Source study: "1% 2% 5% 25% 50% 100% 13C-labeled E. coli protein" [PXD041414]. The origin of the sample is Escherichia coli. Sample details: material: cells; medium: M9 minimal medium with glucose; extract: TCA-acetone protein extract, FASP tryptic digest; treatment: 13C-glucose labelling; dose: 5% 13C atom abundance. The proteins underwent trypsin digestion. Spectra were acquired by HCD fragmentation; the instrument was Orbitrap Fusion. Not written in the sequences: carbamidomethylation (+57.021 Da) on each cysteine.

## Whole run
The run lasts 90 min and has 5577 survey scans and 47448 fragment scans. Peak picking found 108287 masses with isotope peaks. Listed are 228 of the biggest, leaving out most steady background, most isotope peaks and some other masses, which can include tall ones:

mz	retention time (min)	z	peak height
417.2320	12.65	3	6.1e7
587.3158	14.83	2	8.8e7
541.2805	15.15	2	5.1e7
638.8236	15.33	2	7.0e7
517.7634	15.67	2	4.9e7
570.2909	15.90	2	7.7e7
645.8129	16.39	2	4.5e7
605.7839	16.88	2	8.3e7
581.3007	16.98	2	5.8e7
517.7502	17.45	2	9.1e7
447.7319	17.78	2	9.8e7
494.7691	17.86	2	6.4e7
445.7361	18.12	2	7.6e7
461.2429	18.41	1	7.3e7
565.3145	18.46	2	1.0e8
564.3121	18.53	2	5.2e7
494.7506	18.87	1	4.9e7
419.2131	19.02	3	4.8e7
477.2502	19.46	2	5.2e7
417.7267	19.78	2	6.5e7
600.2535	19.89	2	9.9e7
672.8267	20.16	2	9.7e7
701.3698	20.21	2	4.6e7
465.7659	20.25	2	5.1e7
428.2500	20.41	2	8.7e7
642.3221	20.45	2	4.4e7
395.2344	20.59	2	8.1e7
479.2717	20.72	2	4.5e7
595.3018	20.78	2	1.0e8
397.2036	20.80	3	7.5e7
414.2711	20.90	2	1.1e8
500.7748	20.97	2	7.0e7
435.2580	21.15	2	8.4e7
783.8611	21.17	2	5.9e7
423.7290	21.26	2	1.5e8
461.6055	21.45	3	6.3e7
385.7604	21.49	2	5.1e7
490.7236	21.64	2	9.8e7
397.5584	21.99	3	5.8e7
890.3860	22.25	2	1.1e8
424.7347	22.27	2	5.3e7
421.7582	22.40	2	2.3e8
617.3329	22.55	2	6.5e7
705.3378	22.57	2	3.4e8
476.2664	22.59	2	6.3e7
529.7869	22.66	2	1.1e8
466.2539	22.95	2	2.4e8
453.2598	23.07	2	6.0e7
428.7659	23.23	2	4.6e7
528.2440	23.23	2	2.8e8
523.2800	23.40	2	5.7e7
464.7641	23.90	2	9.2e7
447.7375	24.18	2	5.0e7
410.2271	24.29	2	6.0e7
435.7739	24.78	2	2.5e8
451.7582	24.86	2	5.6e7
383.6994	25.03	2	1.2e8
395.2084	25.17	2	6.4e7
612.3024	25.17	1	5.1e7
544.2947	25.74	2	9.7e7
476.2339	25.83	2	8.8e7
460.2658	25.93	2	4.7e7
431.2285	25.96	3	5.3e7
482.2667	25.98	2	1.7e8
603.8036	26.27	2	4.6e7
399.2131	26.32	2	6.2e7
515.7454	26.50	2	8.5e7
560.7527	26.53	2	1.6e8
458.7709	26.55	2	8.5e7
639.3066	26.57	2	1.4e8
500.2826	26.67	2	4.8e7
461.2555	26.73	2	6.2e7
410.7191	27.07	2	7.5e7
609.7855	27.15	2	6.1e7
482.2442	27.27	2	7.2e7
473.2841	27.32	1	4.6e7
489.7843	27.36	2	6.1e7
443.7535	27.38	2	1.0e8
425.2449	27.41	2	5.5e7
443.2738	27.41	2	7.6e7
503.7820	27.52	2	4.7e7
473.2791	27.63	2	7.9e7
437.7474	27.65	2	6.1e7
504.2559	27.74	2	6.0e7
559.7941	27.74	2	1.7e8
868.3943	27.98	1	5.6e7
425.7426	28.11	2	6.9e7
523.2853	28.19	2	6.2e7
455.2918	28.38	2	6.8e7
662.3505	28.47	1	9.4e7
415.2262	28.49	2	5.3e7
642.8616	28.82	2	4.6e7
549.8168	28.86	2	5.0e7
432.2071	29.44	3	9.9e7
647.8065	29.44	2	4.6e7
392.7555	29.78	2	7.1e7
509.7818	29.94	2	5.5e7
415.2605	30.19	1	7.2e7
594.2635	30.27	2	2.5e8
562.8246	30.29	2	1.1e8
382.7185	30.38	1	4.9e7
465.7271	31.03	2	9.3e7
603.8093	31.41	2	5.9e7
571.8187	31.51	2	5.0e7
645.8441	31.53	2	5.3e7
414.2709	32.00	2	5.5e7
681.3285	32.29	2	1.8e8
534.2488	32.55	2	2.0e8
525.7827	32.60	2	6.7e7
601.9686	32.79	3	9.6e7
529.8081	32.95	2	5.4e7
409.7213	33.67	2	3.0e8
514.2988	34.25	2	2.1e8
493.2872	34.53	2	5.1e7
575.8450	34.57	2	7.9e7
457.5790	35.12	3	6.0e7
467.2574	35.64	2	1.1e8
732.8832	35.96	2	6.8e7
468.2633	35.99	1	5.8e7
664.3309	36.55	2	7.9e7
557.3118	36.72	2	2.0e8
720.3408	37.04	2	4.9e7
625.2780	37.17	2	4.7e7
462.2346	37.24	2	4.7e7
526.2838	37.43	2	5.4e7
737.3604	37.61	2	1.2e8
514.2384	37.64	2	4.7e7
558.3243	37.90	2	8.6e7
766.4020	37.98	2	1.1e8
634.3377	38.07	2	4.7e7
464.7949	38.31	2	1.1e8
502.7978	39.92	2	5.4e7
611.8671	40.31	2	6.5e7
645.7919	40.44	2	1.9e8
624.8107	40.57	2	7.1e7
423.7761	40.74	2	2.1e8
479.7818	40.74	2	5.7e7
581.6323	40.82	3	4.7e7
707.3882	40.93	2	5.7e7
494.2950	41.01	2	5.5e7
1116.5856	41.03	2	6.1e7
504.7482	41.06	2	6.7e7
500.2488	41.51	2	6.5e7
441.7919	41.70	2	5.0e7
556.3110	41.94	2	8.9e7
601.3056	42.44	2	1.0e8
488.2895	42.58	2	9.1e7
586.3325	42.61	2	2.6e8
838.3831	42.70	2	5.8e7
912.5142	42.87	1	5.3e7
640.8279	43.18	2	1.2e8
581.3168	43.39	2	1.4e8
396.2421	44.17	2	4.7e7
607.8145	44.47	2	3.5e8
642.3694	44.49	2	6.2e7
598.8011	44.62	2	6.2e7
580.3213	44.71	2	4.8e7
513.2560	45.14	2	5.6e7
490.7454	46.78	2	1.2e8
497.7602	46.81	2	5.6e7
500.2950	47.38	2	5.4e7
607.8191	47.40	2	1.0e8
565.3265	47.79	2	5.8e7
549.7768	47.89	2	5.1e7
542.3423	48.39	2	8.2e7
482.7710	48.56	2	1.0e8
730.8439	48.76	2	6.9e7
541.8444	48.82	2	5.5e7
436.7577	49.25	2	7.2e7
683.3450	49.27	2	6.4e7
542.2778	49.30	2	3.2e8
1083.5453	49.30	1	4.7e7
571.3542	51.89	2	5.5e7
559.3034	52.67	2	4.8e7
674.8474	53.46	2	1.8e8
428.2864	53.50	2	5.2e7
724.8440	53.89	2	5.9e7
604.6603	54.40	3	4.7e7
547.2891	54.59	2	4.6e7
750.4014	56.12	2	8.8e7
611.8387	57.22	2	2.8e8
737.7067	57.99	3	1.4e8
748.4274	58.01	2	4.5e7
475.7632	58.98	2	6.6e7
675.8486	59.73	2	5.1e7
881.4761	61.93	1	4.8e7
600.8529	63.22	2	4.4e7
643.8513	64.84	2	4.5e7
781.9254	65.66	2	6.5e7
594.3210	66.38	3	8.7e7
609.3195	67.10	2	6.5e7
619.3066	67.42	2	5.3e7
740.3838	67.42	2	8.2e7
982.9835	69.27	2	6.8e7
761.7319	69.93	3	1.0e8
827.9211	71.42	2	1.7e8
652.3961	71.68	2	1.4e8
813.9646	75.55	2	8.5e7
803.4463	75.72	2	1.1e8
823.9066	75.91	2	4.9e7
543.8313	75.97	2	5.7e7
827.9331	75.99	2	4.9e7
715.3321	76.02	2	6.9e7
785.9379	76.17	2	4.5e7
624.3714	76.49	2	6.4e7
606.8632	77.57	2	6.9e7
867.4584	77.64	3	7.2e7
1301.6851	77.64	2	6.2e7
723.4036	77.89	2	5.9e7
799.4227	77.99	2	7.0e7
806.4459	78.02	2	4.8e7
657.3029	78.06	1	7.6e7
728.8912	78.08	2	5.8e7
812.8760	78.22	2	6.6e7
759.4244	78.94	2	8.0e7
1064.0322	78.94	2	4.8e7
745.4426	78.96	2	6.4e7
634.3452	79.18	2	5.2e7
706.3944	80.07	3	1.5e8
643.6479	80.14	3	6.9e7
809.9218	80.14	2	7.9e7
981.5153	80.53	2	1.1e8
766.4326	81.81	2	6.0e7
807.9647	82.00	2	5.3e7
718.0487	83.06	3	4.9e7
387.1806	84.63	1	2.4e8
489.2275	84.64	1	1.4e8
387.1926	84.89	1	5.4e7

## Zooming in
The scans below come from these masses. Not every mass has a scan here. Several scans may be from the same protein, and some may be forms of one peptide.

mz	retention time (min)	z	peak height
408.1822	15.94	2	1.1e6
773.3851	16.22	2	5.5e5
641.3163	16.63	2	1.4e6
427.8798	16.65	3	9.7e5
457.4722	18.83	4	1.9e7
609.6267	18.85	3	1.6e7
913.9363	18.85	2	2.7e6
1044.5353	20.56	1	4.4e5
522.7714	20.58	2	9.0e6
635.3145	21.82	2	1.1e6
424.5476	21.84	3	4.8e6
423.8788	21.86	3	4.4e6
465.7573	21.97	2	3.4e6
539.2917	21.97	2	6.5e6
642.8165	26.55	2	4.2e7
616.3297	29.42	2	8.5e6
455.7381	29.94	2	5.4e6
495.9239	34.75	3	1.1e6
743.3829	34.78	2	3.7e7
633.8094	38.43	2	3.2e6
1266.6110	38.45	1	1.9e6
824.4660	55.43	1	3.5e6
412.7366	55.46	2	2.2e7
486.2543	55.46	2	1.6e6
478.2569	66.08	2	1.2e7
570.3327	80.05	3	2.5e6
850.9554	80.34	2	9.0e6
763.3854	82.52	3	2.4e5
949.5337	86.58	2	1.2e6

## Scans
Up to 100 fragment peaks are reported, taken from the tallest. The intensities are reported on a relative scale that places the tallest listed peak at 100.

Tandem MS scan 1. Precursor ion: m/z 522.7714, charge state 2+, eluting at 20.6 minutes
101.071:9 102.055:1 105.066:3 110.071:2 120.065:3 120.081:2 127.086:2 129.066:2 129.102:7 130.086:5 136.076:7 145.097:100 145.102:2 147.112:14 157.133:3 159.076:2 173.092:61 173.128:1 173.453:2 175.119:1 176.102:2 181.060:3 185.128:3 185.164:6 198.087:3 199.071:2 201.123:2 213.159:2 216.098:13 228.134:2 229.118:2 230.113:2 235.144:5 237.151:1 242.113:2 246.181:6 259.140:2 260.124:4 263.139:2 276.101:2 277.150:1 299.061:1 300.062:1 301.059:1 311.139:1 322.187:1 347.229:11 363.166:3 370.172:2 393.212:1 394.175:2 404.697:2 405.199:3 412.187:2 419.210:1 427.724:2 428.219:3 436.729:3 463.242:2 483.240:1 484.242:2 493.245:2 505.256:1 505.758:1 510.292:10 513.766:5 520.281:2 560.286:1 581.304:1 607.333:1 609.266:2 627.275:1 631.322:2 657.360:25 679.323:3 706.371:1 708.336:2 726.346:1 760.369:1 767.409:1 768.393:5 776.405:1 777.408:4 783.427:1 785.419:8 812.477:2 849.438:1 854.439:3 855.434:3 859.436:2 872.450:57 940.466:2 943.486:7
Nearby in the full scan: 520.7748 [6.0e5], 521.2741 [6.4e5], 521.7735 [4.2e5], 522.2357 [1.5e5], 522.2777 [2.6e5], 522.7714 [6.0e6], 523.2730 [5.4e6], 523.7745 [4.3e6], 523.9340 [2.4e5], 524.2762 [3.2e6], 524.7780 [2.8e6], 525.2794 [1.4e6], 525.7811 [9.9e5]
What each peak is: 147.112 y1 +K | 246.181 y2 +V | 347.229 y3 +T | 510.292 y4 +Y | 657.360 y5 +F | 785.419 y6 +Q | 393.212 y6²⁺ | 872.450 y7 +S | 436.729 y7²⁺ | 943.486 y8 +A | 173.092 b2 +TA | 260.124 b3 +S | 129.102 y1-H2O | 130.086 y1-NH3 | 767.409 y6-H2O | 768.393 y6-NH3 | 854.439 y7-H2O | 427.724 y7-H2O²⁺ | 428.219 y7-NH3²⁺ | 463.242 y8-H2O²⁺ | 242.113 b3-H2O | 370.172 b4-H2O | 145.097 a2 | 513.766 prec-H2O²⁺ | 159.076 internal AS | 173.128 internal TV-CO | 198.087 internal SQ-H2O | 201.123 internal TV | 216.098 internal SQ | 311.139 internal FY | 363.166 internal SQF | 394.175 internal FYT-H2O | 412.187 internal FYT | 101.071 Q immonium | 120.081 F immonium | 136.076 Y immonium
Call: TASQFYTVK
Reliability: 99%
Next best: none
From: Potassium binding protein Kbp (kbp, P0ADE6)

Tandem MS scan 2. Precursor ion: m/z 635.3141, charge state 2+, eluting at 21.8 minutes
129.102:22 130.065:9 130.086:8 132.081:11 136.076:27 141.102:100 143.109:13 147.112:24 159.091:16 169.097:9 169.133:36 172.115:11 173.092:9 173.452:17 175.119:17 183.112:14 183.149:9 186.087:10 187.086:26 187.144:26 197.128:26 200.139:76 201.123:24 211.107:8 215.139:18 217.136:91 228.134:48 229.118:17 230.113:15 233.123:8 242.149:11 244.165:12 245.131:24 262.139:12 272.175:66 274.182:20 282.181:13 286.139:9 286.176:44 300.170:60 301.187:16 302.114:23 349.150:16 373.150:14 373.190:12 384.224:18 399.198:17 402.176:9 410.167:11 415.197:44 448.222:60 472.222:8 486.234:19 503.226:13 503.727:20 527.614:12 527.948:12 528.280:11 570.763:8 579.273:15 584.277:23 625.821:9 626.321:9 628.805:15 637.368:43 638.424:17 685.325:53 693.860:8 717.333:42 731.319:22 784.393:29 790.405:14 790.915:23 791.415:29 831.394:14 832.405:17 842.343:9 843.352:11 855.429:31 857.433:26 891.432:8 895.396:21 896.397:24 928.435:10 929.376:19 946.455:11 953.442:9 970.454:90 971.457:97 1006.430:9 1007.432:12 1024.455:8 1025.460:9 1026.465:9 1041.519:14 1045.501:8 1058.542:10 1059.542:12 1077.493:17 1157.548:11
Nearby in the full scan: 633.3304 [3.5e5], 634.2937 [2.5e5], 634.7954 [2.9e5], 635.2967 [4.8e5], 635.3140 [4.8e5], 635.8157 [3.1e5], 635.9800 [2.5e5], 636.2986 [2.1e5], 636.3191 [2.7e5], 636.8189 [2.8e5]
What each peak is: 147.112 y1 +K | 262.139 y2 +D | 399.198 y3 +H | 584.277 y5 +GQ | 685.325 y6 +T | 784.393 y7 +V | 855.429 y8 +A | 970.454 y9 +D | 300.170 b2 +LW | 415.197 b3 +D | 486.234 b4 +A | 129.102 y1-H2O | 130.086 y1-NH3 | 272.175 a2 | 286.139 internal DAV | 373.150 internal WDA | 159.091 W immonium | 971.457 y9+i
Call: LWDAVTGQHDK
Reliability: 99%
Next best: none
From: Potassium binding protein Kbp (kbp, P0ADE6)

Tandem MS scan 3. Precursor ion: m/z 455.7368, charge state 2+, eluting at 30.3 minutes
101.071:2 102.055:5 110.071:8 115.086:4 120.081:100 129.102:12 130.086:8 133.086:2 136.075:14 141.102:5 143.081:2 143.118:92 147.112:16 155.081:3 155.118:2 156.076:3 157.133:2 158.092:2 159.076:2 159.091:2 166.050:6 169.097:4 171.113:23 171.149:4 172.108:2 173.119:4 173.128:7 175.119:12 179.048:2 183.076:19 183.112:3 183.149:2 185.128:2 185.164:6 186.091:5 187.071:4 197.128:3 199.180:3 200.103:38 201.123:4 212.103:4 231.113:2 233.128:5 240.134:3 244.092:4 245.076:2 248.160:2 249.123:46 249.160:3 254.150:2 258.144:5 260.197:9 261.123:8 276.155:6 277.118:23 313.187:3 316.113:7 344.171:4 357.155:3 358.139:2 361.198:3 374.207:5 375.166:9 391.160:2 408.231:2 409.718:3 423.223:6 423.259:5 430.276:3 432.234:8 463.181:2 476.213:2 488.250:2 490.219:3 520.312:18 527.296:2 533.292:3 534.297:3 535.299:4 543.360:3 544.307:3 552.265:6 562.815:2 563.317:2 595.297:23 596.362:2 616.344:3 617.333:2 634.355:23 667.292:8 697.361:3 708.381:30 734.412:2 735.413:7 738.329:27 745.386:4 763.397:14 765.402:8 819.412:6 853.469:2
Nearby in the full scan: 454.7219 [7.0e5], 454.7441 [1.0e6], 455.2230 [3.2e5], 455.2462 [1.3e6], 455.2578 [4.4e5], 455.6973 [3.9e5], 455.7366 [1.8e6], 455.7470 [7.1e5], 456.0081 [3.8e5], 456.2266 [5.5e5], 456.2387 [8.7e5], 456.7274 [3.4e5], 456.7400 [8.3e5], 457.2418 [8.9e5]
What each peak is: 147.112 y1 +K | 260.197 y2 +L | 423.259 y3 +Y | 520.312 y4 +P | 634.355 y5 +N | 763.397 y6 +E | 277.118 b2 +FE | 391.160 b3 +N | 129.102 y1-H2O | 130.086 y1-NH3 | 617.333 y5-NH3 | 745.386 y6-H2O | 249.123 a2 | 374.207 internal PYL | 375.166 internal NPY | 488.250 internal NPYL | 102.055 E immonium | 120.081 F immonium | 136.075 Y immonium
Call: FENPYLK
Reliability: 99%
Next best: none
From: Mannitol-1-phosphate 5-dehydrogenase (mtlD, P09424)
Likely also present: GLADEFEK (2+, m/z 454.72): 171.113 b2 | 276.155 y2 | 423.223 y3 | 552.265 y4 | 667.292 y5 | 738.329 y6

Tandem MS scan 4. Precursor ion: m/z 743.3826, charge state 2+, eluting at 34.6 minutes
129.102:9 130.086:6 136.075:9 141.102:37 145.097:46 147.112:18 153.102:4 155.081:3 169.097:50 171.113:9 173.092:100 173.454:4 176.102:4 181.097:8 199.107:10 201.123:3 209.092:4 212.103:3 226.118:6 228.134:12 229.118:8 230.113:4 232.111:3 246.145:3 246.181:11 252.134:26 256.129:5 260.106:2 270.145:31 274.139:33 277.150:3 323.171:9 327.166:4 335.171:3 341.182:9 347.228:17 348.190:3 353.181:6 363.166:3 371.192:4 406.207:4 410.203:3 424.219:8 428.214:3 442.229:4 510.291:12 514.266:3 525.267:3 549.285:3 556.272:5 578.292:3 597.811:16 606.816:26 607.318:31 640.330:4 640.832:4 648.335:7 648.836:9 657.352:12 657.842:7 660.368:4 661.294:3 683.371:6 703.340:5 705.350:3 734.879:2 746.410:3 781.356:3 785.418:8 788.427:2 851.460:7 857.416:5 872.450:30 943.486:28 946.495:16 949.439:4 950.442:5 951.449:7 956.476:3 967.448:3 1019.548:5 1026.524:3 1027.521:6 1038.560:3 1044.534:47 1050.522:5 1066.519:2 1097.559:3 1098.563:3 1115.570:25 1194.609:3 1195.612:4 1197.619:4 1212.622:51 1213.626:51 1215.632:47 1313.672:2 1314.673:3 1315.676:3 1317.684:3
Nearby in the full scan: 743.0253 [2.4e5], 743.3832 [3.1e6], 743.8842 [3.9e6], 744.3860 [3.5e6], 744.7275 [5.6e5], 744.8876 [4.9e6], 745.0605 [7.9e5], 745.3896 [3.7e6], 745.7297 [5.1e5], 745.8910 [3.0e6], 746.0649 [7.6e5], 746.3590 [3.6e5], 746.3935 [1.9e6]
Compared with scan 1, the neutral mass is about 441.22 Da heavier. The peaks in common include scan 1's b2, y1, y2, y3, y4, y6, y7 and y8.
What each peak is: 147.112 y1 +K | 246.181 y2 +V | 347.228 y3 +T | 510.291 y4 +Y | 785.418 y6 +QF | 872.450 y7 +S | 943.486 y8 +A | 1044.534 y9 +T | 1115.570 y10 +A | 1212.622 y11 +P | 606.816 y11²⁺ | 1313.672 y12 +T | 173.092 b2 +TA | 274.139 b3 +T | 371.192 b4 +P | 442.229 b5 +A | 129.102 y1-H2O | 130.086 y1-NH3 | 640.330 y5-NH3 | 428.214 y7-NH3²⁺ | 1026.524 y9-H2O | 1097.559 y10-H2O | 549.285 y10-H2O²⁺ | 1194.609 y11-H2O | 597.811 y11-H2O²⁺ | 648.335 y12-H2O²⁺ | 155.081 b2-H2O | 256.129 b3-H2O | 353.181 b4-H2O | 424.219 b5-H2O | 525.267 b6-H2O | 145.097 a2 | 246.145 a3 | 141.102 internal PA-CO | 169.097 internal PA | 171.113 internal TP-CO | 181.097 internal TP-H2O | 199.107 internal TP | 201.123 internal TV | 252.134 internal ATP-H2O | 270.145 internal ATP | 341.182 internal ATPA | 363.166 internal SQF | 556.272 internal PATASQ | 136.075 Y immonium | 607.318 y11²⁺+i | 648.836 y12-H2O²⁺+i | 1098.563 y10-H2O+i | 1195.612 y11-H2O+i | 1213.626 y11+i | 1314.673 y12+i | 1315.676 y12+2i
Call: TATPATASQFYTVK
Reliability: 99%
Next best: none
From: Potassium binding protein Kbp (kbp, P0ADE6)

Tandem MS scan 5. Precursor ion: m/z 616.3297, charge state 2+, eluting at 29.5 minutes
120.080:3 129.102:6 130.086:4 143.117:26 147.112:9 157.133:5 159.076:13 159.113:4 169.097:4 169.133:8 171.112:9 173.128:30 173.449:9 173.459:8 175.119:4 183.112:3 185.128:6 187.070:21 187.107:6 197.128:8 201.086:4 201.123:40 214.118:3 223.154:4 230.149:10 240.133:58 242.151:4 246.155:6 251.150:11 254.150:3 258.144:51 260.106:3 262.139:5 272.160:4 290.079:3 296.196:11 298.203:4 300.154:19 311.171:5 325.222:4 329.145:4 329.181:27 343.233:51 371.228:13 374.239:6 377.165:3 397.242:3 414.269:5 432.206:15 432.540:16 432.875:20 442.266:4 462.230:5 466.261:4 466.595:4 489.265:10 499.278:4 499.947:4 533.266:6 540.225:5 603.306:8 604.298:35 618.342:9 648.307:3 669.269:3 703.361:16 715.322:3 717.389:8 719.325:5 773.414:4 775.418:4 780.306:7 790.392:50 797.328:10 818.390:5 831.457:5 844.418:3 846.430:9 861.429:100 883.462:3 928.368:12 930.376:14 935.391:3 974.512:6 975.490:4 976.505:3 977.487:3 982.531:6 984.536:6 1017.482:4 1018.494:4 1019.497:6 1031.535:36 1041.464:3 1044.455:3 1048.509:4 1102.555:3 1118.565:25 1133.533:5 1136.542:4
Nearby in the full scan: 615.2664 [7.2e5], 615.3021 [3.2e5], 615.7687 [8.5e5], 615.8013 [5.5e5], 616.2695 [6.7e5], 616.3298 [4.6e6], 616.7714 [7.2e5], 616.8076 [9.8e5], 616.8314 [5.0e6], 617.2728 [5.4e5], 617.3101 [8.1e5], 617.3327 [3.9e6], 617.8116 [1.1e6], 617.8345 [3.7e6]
What each peak is: 147.112 y1 +K | 374.239 y3 +QV | 489.265 y4 +D | 703.361 y6 +VD | 790.392 y7 +S | 861.429 y8 +A | 974.512 y9 +I | 1031.535 y10 +G | 1118.565 y11 +S | 201.123 b2 +IS | 258.144 b3 +G | 371.228 b4 +I | 442.266 b5 +A | 129.102 y1-H2O | 130.086 y1-NH3 | 183.112 b2-H2O | 240.133 b3-H2O | 173.128 a2 | 230.149 a3 | 343.233 a4 | 414.269 a5 | 143.117 internal GI-CO | 157.133 internal IA-CO | 159.076 internal AS | 159.113 internal SV-CO | 169.097 internal SV-H2O | 171.112 internal GI | 185.128 internal IA | 187.107 internal SV | 242.151 internal GIA | 254.150 internal IAS-H2O | 272.160 internal IAS | 329.181 internal SGIA
Call: ISGIASVDDQVK
Reliability: 99%
Next best: none
From: Potassium binding protein Kbp (kbp, P0ADE6)

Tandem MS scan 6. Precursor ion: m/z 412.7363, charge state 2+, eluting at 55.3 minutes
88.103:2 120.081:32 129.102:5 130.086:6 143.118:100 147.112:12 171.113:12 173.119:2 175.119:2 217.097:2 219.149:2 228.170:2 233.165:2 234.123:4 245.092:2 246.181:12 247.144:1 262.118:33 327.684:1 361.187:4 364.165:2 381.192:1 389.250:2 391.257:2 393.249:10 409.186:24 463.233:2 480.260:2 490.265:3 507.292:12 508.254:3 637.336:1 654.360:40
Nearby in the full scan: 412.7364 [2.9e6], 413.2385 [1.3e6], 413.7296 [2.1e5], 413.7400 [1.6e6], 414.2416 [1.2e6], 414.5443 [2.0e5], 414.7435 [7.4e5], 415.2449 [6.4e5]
What each peak is: 147.112 y1 +K | 246.181 y2 +V | 393.249 y3 +F | 507.292 y4 +N | 654.360 y5 +F | 327.684 y5²⁺ | 171.113 b2 +GL | 129.102 y1-H2O | 130.086 y1-NH3 | 228.170 y2-H2O | 490.265 y4-NH3 | 637.336 y5-NH3 | 143.118 a2 | 219.149 internal FV-CO | 234.123 internal FN-CO | 247.144 internal FV | 262.118 internal FN | 361.187 internal NFV | 409.186 internal FNF | 508.254 internal FNFV | 120.081 F immonium
Call: GLFNFVK
Reliability: 99%
Next best: none
From: Potassium binding protein Kbp (kbp, P0ADE6)

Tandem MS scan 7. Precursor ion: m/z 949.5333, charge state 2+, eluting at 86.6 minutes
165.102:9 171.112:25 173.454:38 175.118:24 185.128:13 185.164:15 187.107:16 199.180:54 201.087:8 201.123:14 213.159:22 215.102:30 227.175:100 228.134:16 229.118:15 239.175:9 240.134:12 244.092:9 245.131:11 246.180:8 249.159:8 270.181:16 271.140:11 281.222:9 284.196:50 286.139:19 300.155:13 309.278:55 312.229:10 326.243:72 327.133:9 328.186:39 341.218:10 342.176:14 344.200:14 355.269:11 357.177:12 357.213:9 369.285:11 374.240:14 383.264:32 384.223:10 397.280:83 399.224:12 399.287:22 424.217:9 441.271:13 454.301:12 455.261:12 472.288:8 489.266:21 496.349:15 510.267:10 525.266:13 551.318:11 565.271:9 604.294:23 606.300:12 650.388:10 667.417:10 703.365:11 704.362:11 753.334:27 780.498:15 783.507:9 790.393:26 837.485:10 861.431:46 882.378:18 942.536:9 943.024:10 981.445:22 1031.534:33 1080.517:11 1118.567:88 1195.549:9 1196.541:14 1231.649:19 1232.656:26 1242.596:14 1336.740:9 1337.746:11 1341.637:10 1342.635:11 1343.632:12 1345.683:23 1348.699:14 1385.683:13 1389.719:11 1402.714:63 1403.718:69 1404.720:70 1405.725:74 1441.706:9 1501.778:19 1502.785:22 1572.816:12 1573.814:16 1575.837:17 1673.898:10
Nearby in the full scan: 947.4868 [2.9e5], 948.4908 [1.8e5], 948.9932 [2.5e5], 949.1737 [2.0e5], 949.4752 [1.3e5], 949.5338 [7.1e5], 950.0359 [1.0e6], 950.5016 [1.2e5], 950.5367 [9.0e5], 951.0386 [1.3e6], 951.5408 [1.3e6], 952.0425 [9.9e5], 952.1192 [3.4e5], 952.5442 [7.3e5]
Compared with scan 5, this peptide measures about 666.41 Da heavier. Recurring here: scan 5's y3, y4, y6, y7, y8, y10 and y11.
What each peak is: 246.180 y2 +VK | 374.240 y3 +Q | 489.266 y4 +D | 604.294 y5 +D | 703.365 y6 +V | 790.393 y7 +S | 861.431 y8 +A | 1031.534 y10 +GI | 1118.567 y11 +S | 1231.649 y12 +I | 1345.683 y13 +N | 1402.714 y14 +G | 1501.778 y15 +V | 1572.816 y16 +A | 227.175 b2 +IL | 326.243 b3 +V | 397.280 b4 +A | 496.349 b5 +V | 667.417 b7 +GN | 780.498 b8 +I | 357.213 y3-NH3 | 1385.683 y14-NH3 | 650.388 b7-NH3 | 199.180 a2 | 369.285 a4 | 228.134 internal AVG | 270.181 internal VAV | 271.140 internal VGN | 284.196 internal LVA | 342.176 internal AVGN | 383.264 internal LVAV | 384.223 internal VGNI | 1232.656 y12+i | 1403.718 y14+i | 1404.720 y14+2i | 1405.725 y14+3i | 1502.785 y15+i | 1573.814 y16+i
Call: ILVAVGNISGIASVDDQVK
Reliability: 99%
Next best: none
From: Potassium binding protein Kbp (kbp, P0ADE6)

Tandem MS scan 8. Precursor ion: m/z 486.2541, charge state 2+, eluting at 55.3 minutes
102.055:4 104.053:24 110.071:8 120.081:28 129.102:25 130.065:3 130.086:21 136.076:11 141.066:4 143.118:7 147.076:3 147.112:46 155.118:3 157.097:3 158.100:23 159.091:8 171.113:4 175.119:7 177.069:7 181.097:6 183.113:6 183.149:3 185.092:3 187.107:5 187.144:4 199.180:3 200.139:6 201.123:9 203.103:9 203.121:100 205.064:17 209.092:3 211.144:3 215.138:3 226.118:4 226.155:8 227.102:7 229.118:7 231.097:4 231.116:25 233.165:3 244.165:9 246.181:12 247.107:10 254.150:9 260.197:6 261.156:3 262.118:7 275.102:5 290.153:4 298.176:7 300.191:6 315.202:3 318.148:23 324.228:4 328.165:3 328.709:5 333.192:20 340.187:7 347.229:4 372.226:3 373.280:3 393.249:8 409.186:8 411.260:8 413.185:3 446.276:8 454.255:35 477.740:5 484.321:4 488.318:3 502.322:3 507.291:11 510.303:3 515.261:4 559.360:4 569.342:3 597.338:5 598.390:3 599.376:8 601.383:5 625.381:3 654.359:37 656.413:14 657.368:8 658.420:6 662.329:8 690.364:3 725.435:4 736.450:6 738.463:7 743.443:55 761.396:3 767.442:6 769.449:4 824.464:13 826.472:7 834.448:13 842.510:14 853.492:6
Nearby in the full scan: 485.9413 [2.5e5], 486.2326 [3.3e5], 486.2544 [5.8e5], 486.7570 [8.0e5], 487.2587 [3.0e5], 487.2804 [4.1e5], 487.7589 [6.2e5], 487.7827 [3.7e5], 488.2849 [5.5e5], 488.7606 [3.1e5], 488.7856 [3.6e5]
Against scan 6, the neutral mass is about 147.04 Da heavier. Recurring here: scan 6's y1, y2, y3, y4 and y5. Shifted by that mass: scan 6's b2 to 318.148 (b3 here).
What each peak is: 147.112 y1 +K | 246.181 y2 +V | 393.249 y3 +F | 507.291 y4 +N | 254.150 y4²⁺ | 654.359 y5 +F | 767.442 y6 +L | 824.464 y7 +G | 205.064 b2 +M(+15.99)G | 318.148 b3 +L | 129.102 y1-H2O | 130.086 y1-NH3 | 141.066 b2-CH4SO | 515.261 b5-CH4SO | 662.329 b6-CH4SO | 761.396 b7-CH4SO | 177.069 a2 | 290.153 a3 | 454.255 prec-CH4SO²⁺ | 477.740 prec-NH3²⁺ | 409.186 internal FNF | 104.053 M immonium | 120.081 F immonium
Call: M(+15.99)GLFNFVK
Reliability: 99%
Next best: none
From: Potassium binding protein Kbp (kbp, P0ADE6)

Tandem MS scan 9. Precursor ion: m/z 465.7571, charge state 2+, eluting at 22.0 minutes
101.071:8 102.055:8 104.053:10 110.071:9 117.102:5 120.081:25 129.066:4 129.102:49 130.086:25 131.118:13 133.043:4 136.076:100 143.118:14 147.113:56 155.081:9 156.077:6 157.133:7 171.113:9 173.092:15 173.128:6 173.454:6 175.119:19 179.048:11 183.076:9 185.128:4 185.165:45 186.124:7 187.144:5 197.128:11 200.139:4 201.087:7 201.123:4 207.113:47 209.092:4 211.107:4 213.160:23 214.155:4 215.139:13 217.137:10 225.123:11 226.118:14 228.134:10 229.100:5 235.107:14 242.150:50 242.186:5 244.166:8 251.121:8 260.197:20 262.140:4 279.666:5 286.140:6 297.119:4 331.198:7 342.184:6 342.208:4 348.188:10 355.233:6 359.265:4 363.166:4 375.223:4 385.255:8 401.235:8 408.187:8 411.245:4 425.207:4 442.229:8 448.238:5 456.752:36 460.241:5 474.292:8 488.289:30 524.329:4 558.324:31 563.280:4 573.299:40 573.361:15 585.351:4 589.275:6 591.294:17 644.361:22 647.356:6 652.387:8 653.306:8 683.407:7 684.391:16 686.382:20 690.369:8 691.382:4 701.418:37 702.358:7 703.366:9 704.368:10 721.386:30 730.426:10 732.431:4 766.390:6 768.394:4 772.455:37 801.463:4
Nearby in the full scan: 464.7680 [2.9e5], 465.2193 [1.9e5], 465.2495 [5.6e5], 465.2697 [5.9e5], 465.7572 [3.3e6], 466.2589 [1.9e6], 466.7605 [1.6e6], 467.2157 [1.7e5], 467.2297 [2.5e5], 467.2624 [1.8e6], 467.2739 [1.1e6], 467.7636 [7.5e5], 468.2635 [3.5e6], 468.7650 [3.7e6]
What each peak is: 147.113 y1 +K | 260.197 y2 +L | 488.289 y4 +PM | 730.426 y6 +NK | 801.463 y7 +A | 401.235 y7²⁺ | 201.087 b2 +EA | 129.102 y1-H2O | 130.086 y1-NH3 | 242.186 y2-H2O | 183.076 b2-H2O | 297.119 b3-H2O | 653.306 b6-H2O | 766.390 b7-H2O | 102.055 a1 | 173.092 a2 | 456.752 prec-H2O²⁺ | 104.053 M immonium
Call: EANKPMLK
Reliability: 95%
Next best: none
From: Potassium binding protein Kbp (kbp, P0ADE6)

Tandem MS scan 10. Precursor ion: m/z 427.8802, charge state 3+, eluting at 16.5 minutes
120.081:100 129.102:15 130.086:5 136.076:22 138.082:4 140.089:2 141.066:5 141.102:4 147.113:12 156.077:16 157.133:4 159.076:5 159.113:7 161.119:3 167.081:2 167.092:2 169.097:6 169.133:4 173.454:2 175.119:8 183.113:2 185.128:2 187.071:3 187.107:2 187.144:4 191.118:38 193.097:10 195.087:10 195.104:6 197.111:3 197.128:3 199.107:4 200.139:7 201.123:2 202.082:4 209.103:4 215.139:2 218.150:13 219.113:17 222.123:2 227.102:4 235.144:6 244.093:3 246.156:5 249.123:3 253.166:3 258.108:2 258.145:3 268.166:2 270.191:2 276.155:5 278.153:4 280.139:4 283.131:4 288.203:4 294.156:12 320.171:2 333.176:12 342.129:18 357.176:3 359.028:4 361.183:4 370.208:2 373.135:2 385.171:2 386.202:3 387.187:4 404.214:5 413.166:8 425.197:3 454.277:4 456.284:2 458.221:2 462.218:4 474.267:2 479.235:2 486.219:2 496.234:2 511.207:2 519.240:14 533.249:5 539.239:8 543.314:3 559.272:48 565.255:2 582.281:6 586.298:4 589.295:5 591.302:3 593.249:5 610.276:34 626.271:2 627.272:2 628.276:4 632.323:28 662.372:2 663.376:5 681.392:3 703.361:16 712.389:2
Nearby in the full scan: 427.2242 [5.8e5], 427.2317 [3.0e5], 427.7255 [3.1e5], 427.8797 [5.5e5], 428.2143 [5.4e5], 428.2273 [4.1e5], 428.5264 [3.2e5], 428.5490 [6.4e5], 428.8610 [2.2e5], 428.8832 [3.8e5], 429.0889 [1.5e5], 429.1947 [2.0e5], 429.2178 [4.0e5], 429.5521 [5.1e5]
What each peak is: 147.113 y1 +K | 218.150 y2 +A | 333.176 y3 +D | 167.092 y3²⁺ | 462.218 y4 +E | 559.272 y5 +P | 280.139 y5²⁺ | 195.087 b2 +GH | 294.156 b3 +V | 425.197 b4 +M | 539.239 b5 +N | 610.276 b6 +A | 129.102 y1-H2O | 130.086 y1-NH3 | 200.139 y2-H2O | 201.123 y2-NH3 | 593.249 b6-NH3 | 582.281 a6 | 342.129 internal PED | 413.166 internal PEDA
Call: GHVMNALPEDAK
Reliability: 99%
Next best: none
From: Mannitol-1-phosphate 5-dehydrogenase (mtlD, P09424)

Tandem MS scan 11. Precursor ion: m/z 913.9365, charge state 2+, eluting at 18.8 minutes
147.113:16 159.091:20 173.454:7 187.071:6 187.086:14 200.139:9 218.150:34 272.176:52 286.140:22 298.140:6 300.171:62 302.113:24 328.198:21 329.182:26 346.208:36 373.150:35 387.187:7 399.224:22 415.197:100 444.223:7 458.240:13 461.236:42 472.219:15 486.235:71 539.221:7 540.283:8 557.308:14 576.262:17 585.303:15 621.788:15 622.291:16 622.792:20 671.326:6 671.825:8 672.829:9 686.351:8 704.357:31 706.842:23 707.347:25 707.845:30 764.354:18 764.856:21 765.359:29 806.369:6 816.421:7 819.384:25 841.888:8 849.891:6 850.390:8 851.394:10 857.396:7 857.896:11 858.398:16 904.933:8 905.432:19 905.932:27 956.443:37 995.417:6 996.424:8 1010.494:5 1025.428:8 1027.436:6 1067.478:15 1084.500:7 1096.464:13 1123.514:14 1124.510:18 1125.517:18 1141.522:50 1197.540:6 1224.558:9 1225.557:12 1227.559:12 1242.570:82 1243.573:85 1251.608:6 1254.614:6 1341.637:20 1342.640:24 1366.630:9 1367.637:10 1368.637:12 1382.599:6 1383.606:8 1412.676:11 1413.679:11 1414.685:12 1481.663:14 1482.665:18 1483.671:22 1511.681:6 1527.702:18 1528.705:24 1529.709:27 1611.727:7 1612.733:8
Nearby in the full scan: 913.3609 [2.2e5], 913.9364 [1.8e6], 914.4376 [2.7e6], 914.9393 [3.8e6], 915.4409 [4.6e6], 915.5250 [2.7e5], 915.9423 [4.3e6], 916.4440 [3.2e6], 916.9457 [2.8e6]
Compared with scan 2, the neutral mass is about 557.24 Da heavier. The peaks in common include scan 2's b2, b3, b4 and y1. Moved by the same mass: that scan's y2 to 819.384 (y7 here), y3 to 956.443 (y8 here), y5 to 1141.522 (y10 here), y6 to 1242.570 (y11 here), y7 to 1341.637 (y12 here).
What each peak is: 147.113 y1 +K | 218.150 y2 +A | 346.208 y3 +Q | 461.236 y4 +D | 576.262 y5 +D | 704.357 y6 +K | 819.384 y7 +D | 956.443 y8 +H | 1084.500 y9 +Q | 1141.522 y10 +G | 1242.570 y11 +T | 621.788 y11²⁺ | 1341.637 y12 +V | 671.326 y12²⁺ | 1412.676 y13 +A | 706.842 y13²⁺ | 1527.702 y14 +D | 764.354 y14²⁺ | 857.396 y15²⁺ +W | 300.171 b2 +LW | 415.197 b3 +D | 486.235 b4 +A | 585.303 b5 +V | 686.351 b6 +T | 1123.514 b10 | 1251.608 b11 +K | 1366.630 b12 +D | 1481.663 b13 +D | 200.139 y2-H2O | 328.198 y3-H2O | 329.182 y3-NH3 | 1067.478 y9-NH3 | 1224.558 y11-H2O | 272.176 a2 | 458.240 a4 | 557.308 a5 | 904.933 prec-H2O²⁺ | 187.071 internal DA | 286.140 internal DAV | 302.113 internal WD | 373.150 internal WDA | 387.187 internal DAVT | 472.219 internal WDAV | 159.091 W immonium | 622.291 y11²⁺+i | 622.792 y11²⁺+2i | 671.825 y12²⁺+i | 707.347 y13²⁺+i | 707.845 y13²⁺+2i | 764.856 y14²⁺+i | 765.359 y14²⁺+2i | 857.896 y15²⁺+i | 858.398 y15²⁺+2i | 1124.510 b10+i | 1125.517 b10+2i | 1225.557 y11-H2O+i | 1243.573 y11+i | 1342.640 y12+i | 1367.637 b12+i | 1368.637 b12+2i | 1413.679 y13+i | 1414.685 y13+2i | 1482.665 b13+i | 1483.671 b13+2i | 1528.705 y14+i | 1529.709 y14+2i
Call: LWDAVTGQHDKDDQAK
Reliability: 99%
Next best: none
From: Potassium binding protein Kbp (kbp, P0ADE6)

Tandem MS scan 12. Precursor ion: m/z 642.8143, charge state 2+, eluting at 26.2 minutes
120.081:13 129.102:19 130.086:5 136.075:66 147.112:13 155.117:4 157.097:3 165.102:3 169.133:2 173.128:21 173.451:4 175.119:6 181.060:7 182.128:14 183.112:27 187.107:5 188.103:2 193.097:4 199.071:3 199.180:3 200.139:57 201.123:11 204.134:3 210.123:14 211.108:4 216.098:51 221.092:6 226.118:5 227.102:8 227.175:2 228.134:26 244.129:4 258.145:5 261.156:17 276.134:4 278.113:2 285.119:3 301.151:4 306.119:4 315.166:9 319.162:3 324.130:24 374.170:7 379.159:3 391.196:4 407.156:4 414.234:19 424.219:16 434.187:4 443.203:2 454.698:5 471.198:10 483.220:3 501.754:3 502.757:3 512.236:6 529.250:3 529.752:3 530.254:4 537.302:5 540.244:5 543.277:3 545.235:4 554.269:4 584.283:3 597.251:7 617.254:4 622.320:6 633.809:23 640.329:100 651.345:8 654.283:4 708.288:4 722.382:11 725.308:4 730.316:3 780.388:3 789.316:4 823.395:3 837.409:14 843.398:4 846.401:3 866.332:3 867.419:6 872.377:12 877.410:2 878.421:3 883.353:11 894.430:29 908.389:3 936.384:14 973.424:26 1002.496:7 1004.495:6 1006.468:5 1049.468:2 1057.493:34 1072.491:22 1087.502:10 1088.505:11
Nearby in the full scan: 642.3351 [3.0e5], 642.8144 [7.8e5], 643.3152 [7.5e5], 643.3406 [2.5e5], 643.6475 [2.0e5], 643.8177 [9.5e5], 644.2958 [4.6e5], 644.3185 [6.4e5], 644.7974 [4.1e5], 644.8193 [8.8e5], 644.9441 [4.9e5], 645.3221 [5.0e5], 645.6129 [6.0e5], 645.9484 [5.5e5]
What each peak is: 147.112 y1 +K | 261.156 y2 +N | 424.219 y3 +Y | 537.302 y4 +L | 651.345 y5 +N | 722.382 y6 +A | 837.409 y7 +N(+0.98) | 894.430 y8 +G | 1057.493 y9 +Y | 529.250 y9²⁺ | 228.134 b2 +QV | 391.196 b3 +Y | 129.102 y1-H2O | 130.086 y1-NH3 | 244.129 y2-NH3 | 877.410 y8-NH3 | 210.123 b2-H2O | 211.108 b2-NH3 | 374.170 b3-NH3 | 545.235 b5-H2O | 617.254 b6-NH3 | 730.316 b7-H2O | 843.398 b8-H2O | 1006.468 b9-H2O | 200.139 a2 | 633.809 prec-H2O²⁺ | 407.156 internal YGN(+0.98)A | 136.075 Y immonium | 529.752 y9²⁺+i | 530.254 y9²⁺+2i
Call: QVYGN(+0.98)ANLYNK
Reliability: 99%
Next best: none
From: Potassium binding protein Kbp (kbp, P0ADE6)

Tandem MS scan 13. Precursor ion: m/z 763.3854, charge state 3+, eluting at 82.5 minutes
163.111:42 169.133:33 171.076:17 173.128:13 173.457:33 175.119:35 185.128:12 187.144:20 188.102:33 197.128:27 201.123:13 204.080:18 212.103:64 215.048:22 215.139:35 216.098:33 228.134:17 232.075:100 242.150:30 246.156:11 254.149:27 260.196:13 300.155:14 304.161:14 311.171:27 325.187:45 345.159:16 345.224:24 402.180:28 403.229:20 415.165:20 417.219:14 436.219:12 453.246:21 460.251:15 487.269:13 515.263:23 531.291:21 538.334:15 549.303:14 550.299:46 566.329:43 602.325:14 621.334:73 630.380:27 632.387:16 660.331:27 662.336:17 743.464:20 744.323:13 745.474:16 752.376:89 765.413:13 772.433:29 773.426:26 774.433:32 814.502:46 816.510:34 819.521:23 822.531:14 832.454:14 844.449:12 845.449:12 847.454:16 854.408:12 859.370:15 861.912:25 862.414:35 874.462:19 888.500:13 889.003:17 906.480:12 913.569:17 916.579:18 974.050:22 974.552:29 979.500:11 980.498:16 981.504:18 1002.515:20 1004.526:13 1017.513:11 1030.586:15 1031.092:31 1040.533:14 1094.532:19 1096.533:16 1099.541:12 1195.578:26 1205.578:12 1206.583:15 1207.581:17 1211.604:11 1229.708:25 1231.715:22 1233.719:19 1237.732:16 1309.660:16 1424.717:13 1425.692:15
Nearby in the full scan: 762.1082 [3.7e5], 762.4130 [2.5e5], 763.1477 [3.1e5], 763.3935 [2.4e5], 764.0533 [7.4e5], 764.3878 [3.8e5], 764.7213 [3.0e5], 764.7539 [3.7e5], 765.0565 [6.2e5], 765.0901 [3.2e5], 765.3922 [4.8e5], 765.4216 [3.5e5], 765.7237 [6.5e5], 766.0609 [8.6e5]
What each peak is: 175.119 y1 +R | 304.161 y2 +E | 403.229 y3 +V | 550.299 y4 +F | 621.334 y5 +A | 311.171 y5²⁺ | 752.376 y6 +M | 979.500 y8 +NL | 1094.532 y9 +D | 1195.578 y10 +T | 861.912 y15²⁺ | 242.150 b3 +GAL | 453.246 b5 +PN | 566.329 b6 +I | 847.454 y7-H2O | 436.219 b5-NH3 | 549.303 b6-NH3 | 538.334 a6 | 325.187 internal LPN | 415.165 internal PGME | 862.414 y15²⁺+i
Call: GALPNIPGMELTDNLMAFVER
Reliability: 99%
Next best: none
From: Mannitol-1-phosphate 5-dehydrogenase (mtlD, P09424)

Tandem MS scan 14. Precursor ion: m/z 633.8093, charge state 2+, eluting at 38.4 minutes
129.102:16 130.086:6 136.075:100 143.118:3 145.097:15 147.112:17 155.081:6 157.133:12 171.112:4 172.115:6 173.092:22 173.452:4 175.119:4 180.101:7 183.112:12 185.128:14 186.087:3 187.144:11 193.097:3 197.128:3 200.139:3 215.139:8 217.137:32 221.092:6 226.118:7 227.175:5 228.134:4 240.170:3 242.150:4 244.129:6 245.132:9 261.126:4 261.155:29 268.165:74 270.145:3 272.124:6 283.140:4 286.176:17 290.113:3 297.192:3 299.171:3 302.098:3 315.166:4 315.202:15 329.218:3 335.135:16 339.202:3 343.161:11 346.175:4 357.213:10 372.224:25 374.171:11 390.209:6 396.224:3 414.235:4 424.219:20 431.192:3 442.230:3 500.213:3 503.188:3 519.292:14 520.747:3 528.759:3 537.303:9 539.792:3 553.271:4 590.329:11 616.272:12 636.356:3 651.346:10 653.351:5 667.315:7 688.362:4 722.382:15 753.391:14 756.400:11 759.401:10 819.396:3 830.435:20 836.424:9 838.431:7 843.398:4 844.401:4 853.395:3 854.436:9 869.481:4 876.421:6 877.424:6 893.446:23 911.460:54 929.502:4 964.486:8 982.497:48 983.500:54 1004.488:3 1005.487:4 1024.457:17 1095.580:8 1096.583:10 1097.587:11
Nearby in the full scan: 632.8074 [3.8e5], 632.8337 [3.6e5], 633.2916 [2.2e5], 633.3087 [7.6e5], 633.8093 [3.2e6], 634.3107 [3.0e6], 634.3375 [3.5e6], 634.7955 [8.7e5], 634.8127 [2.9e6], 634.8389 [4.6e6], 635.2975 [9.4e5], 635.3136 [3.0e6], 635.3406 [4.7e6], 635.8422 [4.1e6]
Compared with scan 12, this peptide measures about 18.01 Da lighter. The peaks in common include scan 12's y1, y2, y3, y4, y5 and y6.
What each peak is: 147.112 y1 +K | 261.155 y2 +N | 424.219 y3 +Y | 537.303 y4 +L | 651.346 y5 +N | 722.382 y6 +A | 836.424 y7 +N | 893.446 y8 +G | 528.759 y9²⁺ +Y | 374.171 b3 +(-17.03)-QVY | 431.192 b4 +G | 616.272 b6 +NA | 843.398 b8 +NL | 129.102 y1-H2O | 130.086 y1-NH3 | 244.129 y2-NH3 | 519.292 y4-H2O | 819.396 y7-NH3 | 876.421 y8-NH3 | 193.097 b2-H2O | 183.112 a2 | 346.175 a3 | 299.171 internal ANL | 335.135 internal YGN | 136.075 Y immonium | 844.401 b8+i | 877.424 y8-NH3+i
Call: (-17.03)-QVYGNANLYNK
Reliability: 99%
Next best: none
From: Potassium binding protein Kbp (kbp, P0ADE6)

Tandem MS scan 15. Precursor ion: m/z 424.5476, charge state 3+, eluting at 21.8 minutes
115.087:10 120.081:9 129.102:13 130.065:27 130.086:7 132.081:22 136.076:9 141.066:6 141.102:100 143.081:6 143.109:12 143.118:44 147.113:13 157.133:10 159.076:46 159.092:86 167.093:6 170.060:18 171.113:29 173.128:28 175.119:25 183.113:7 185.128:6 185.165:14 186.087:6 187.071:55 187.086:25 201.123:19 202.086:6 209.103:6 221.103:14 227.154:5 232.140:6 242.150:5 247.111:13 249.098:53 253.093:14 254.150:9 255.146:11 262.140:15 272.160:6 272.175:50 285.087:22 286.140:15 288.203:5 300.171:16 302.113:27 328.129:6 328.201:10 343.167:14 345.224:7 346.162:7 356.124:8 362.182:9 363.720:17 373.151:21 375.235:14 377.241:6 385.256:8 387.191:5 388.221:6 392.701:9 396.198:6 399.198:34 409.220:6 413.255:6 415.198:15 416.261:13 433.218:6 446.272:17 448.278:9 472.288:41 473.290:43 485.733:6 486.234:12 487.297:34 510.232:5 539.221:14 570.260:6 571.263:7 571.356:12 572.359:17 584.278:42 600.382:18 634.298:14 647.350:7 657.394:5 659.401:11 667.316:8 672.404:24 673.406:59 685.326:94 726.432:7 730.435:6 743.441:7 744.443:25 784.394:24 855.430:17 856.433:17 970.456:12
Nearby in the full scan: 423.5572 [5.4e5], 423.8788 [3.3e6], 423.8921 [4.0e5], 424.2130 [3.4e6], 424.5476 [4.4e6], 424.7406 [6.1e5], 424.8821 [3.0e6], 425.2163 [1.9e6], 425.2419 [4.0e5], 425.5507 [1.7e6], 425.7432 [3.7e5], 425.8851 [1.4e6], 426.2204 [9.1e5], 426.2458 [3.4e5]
What each peak is: 147.113 y1 +K | 262.140 y2 +D | 399.198 y3 +H | 584.278 y5 +GQ | 685.326 y6 +T | 343.167 y6²⁺ | 784.394 y7 +V | 392.701 y7²⁺ | 855.430 y8 +A | 970.456 y9 +D | 485.733 y9²⁺ | 300.171 b2 +LW | 415.198 b3 +D | 486.234 b4 +A | 129.102 y1-H2O | 130.086 y1-NH3 | 510.232 y4-NH3 | 667.316 y6-H2O | 570.260 y10-NH3²⁺ | 272.175 a2 | 254.150 internal AVT-H2O | 272.160 internal AVT | 286.140 internal DAV | 373.151 internal WDA | 159.092 W immonium | 856.433 y8+i
Call: LWDAVTGQHDK with an M+2 precursor
Reliability: 99%
Next best: none
From: Potassium binding protein Kbp (kbp, P0ADE6)

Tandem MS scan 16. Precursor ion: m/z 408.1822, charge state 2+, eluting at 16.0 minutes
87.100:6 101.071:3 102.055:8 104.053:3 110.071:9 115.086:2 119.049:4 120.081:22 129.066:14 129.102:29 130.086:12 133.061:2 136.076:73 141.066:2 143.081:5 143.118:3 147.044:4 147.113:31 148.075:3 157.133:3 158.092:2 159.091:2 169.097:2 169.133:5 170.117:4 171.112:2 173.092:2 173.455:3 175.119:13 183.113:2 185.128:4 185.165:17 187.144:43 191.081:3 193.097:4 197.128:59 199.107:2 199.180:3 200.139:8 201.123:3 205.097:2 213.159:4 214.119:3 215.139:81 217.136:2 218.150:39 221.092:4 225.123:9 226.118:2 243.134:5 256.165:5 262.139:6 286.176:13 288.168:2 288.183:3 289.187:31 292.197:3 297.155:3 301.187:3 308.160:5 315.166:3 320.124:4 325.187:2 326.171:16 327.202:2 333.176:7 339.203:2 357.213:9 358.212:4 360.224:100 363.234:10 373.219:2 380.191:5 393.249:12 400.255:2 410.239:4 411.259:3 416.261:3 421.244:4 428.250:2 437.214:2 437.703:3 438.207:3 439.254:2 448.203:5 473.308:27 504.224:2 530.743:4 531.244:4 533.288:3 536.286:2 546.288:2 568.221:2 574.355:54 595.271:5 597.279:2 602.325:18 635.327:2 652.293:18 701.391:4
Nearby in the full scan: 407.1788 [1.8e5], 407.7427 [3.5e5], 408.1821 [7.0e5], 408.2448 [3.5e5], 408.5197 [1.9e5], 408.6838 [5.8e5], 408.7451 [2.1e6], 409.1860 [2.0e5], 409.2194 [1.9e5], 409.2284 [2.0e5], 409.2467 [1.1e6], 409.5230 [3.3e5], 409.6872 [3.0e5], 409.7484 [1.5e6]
What each peak is: 147.113 y1 +K | 262.139 y2 +D | 333.176 y3 +A | 448.203 y4 +D | 595.271 y5 +F | 652.293 y6 +G | 221.092 b2 +YG | 129.102 y1-H2O | 130.086 y1-NH3 | 315.166 y3-H2O | 193.097 a2 | 120.081 F immonium | 136.076 Y immonium
Call: YGFDADK
Reliability: 99%
Next best: none
From: Mannitol-1-phosphate 5-dehydrogenase (mtlD, P09424)

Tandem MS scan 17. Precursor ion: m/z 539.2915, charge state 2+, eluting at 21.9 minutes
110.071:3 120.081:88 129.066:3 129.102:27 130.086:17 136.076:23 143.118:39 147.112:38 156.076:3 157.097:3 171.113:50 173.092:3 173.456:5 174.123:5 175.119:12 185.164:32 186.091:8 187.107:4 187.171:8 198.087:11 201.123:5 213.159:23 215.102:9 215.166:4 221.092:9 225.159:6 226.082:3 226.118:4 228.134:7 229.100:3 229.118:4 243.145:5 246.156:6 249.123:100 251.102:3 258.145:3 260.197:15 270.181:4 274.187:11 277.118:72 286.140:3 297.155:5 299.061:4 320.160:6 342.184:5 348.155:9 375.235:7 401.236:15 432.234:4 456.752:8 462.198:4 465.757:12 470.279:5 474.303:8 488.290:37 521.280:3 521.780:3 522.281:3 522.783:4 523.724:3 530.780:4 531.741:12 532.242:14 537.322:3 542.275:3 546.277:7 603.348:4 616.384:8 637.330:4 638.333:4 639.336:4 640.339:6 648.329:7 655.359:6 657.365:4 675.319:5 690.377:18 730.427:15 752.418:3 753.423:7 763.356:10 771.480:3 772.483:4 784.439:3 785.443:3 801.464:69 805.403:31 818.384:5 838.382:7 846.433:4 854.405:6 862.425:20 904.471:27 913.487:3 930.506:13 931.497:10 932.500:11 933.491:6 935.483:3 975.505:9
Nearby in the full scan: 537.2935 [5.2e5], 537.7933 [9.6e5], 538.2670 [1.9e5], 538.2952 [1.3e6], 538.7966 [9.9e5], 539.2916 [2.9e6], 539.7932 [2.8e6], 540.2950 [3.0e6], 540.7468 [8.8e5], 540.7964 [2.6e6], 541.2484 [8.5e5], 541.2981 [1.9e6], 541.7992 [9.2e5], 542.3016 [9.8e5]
Relative to scan 9, this peptide measures about 147.07 Da heavier. The two peak together, so the shorter may have broken off the longer in the ion source. Recurring here: that scan's y1, y2, y4, y6, y7 and y7²⁺. Shifted by that mass: scan 9's b2 to 348.155 (b3 here).
What each peak is: 147.112 y1 +K | 260.197 y2 +L | 488.290 y4 +PM | 616.384 y5 +K | 730.427 y6 +N | 801.464 y7 +A | 401.236 y7²⁺ | 930.506 y8 +E | 465.757 y8²⁺ | 277.118 b2 +FE | 348.155 b3 +A | 462.198 b4 +N | 818.384 b7 +KPM | 129.102 y1-H2O | 130.086 y1-NH3 | 470.279 y4-H2O | 784.439 y7-NH3 | 913.487 y8-NH3 | 456.752 y8-H2O²⁺ | 249.123 a2 | 320.160 a3 | 530.780 prec-NH3²⁺ | 229.100 internal PM | 243.145 internal NK | 342.184 internal PML | 120.081 F immonium
Call: FEANKPMLK
Reliability: 99%
Next best: none
From: Potassium binding protein Kbp (kbp, P0ADE6)

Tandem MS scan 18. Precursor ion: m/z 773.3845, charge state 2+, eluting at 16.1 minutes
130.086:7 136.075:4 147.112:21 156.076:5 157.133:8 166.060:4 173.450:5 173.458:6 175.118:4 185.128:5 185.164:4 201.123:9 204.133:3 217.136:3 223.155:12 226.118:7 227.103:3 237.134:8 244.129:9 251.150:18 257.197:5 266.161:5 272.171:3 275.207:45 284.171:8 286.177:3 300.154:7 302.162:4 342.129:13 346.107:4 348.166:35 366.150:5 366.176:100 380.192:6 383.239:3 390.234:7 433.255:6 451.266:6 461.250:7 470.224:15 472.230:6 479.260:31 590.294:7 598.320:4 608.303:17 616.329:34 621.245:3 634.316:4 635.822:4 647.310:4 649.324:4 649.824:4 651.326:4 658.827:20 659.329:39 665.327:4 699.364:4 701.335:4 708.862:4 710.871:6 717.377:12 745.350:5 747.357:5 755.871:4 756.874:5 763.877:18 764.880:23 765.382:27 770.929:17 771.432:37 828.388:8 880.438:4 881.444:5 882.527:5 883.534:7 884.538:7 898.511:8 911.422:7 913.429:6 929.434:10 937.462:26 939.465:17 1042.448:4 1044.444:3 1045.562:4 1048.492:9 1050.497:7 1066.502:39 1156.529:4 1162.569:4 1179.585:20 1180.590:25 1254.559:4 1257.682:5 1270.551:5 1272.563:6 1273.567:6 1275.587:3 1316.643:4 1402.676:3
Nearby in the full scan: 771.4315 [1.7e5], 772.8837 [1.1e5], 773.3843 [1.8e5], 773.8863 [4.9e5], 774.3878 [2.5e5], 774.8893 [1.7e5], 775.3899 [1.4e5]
What each peak is: no ion series assigned
Call: not identified

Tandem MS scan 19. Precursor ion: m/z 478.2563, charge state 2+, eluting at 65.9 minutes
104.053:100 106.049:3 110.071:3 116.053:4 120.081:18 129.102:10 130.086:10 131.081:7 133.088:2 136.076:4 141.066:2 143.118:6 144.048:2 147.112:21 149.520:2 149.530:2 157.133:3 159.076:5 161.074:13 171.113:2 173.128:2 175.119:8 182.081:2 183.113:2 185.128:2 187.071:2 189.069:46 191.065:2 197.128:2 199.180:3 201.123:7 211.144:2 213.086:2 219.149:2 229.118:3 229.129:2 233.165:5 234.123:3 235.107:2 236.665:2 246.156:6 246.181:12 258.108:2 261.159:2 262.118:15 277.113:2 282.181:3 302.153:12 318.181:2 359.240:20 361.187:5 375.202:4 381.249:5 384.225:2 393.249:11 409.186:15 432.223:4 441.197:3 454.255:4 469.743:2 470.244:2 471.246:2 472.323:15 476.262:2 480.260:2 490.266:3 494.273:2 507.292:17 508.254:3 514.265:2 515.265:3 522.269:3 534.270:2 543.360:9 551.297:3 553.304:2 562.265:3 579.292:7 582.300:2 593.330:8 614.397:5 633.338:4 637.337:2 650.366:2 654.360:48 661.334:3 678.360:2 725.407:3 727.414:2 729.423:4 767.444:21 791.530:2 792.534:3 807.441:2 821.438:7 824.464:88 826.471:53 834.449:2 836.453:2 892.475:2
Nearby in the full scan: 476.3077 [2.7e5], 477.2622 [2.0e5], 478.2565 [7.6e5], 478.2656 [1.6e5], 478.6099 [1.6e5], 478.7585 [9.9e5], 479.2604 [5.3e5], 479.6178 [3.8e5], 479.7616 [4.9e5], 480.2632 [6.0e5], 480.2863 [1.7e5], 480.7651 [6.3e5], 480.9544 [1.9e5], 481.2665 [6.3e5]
Relative to scan 8, this peptide measures about 16.00 Da lighter. Recurring here: scan 8's y1, y2, y3, y4, y5, y6 and y7. Shifted by that mass: scan 8's b2 to 189.069, b3 to 302.153.
What each peak is: 147.112 y1 +K | 246.181 y2 +V | 393.249 y3 +F | 507.292 y4 +N | 654.360 y5 +F | 767.444 y6 +L | 384.225 y6²⁺ | 824.464 y7 +G | 189.069 b2 +MG | 302.153 b3 +L | 129.102 y1-H2O | 130.086 y1-NH3 | 490.266 y4-NH3 | 637.337 y5-NH3 | 807.441 y7-NH3 | 161.074 a2 | 469.743 prec-NH3²⁺ | 143.118 internal GL-CO | 171.113 internal GL | 233.165 internal LF-CO | 234.123 internal FN-CO | 261.159 internal LF | 262.118 internal FN | 318.181 internal GLF | 361.187 internal NFV | 375.202 internal LFN | 409.186 internal FNF | 432.223 internal GLFN | 508.254 internal FNFV | 522.269 internal LFNF | 104.053 M immonium | 120.081 F immonium | 470.244 prec-NH3²⁺+i
Call: MGLFNFVK
Reliability: 99%
Next best: none
From: Potassium binding protein Kbp (kbp, P0ADE6)

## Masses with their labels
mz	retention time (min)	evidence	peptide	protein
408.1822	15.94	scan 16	YGFDADK	mtlD
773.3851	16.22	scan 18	unknown	-
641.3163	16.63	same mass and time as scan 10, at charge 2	GHVMNALPEDAK	mtlD
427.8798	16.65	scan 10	GHVMNALPEDAK	mtlD
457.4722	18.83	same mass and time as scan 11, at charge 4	LWDAVTGQHDKDDQAK	kbp
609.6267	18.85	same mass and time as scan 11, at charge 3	LWDAVTGQHDKDDQAK	kbp
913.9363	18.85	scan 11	LWDAVTGQHDKDDQAK	kbp
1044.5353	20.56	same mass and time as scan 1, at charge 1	TASQFYTVK	kbp
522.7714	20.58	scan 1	TASQFYTVK	kbp
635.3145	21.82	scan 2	LWDAVTGQHDK	kbp
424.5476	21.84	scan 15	LWDAVTGQHDK with an M+2 precursor	kbp
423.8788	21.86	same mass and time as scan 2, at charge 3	LWDAVTGQHDK	kbp
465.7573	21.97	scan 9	EANKPMLK	kbp
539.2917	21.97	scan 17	FEANKPMLK	kbp
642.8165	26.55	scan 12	QVYGN(+0.98)ANLYNK	kbp
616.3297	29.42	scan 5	ISGIASVDDQVK	kbp
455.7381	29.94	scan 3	FENPYLK	mtlD
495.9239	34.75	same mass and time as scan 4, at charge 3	TATPATASQFYTVK	kbp
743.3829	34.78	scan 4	TATPATASQFYTVK	kbp
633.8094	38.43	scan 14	(-17.03)-QVYGNANLYNK	kbp
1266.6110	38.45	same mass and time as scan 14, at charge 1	(-17.03)-QVYGNANLYNK	kbp
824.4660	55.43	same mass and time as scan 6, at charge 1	GLFNFVK	kbp
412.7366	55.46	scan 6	GLFNFVK	kbp
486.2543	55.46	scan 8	M(+15.99)GLFNFVK	kbp
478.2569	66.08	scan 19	MGLFNFVK	kbp
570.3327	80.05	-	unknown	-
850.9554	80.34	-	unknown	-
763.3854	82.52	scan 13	GALPNIPGMELTDNLMAFVER	mtlD
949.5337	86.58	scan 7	ILVAVGNISGIASVDDQVK	kbp

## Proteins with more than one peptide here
- Scans 1, 2, 4, 5, 6, 7, 8, 9, 11, 12, 14, 15, 17 and 19: 11 peptides of Potassium binding protein Kbp (kbp, P0ADE6). These scans cover residues 1-8, 14-29, 70-102, 113-123 and 125-133 of its 149 residues.
- Scans 3, 10, 13 and 16: 4 peptides of Mannitol-1-phosphate 5-dehydrogenase (mtlD, P09424). These scans cover residues 132-143, 191-211, 263-269 and 281-287 of its 382 residues.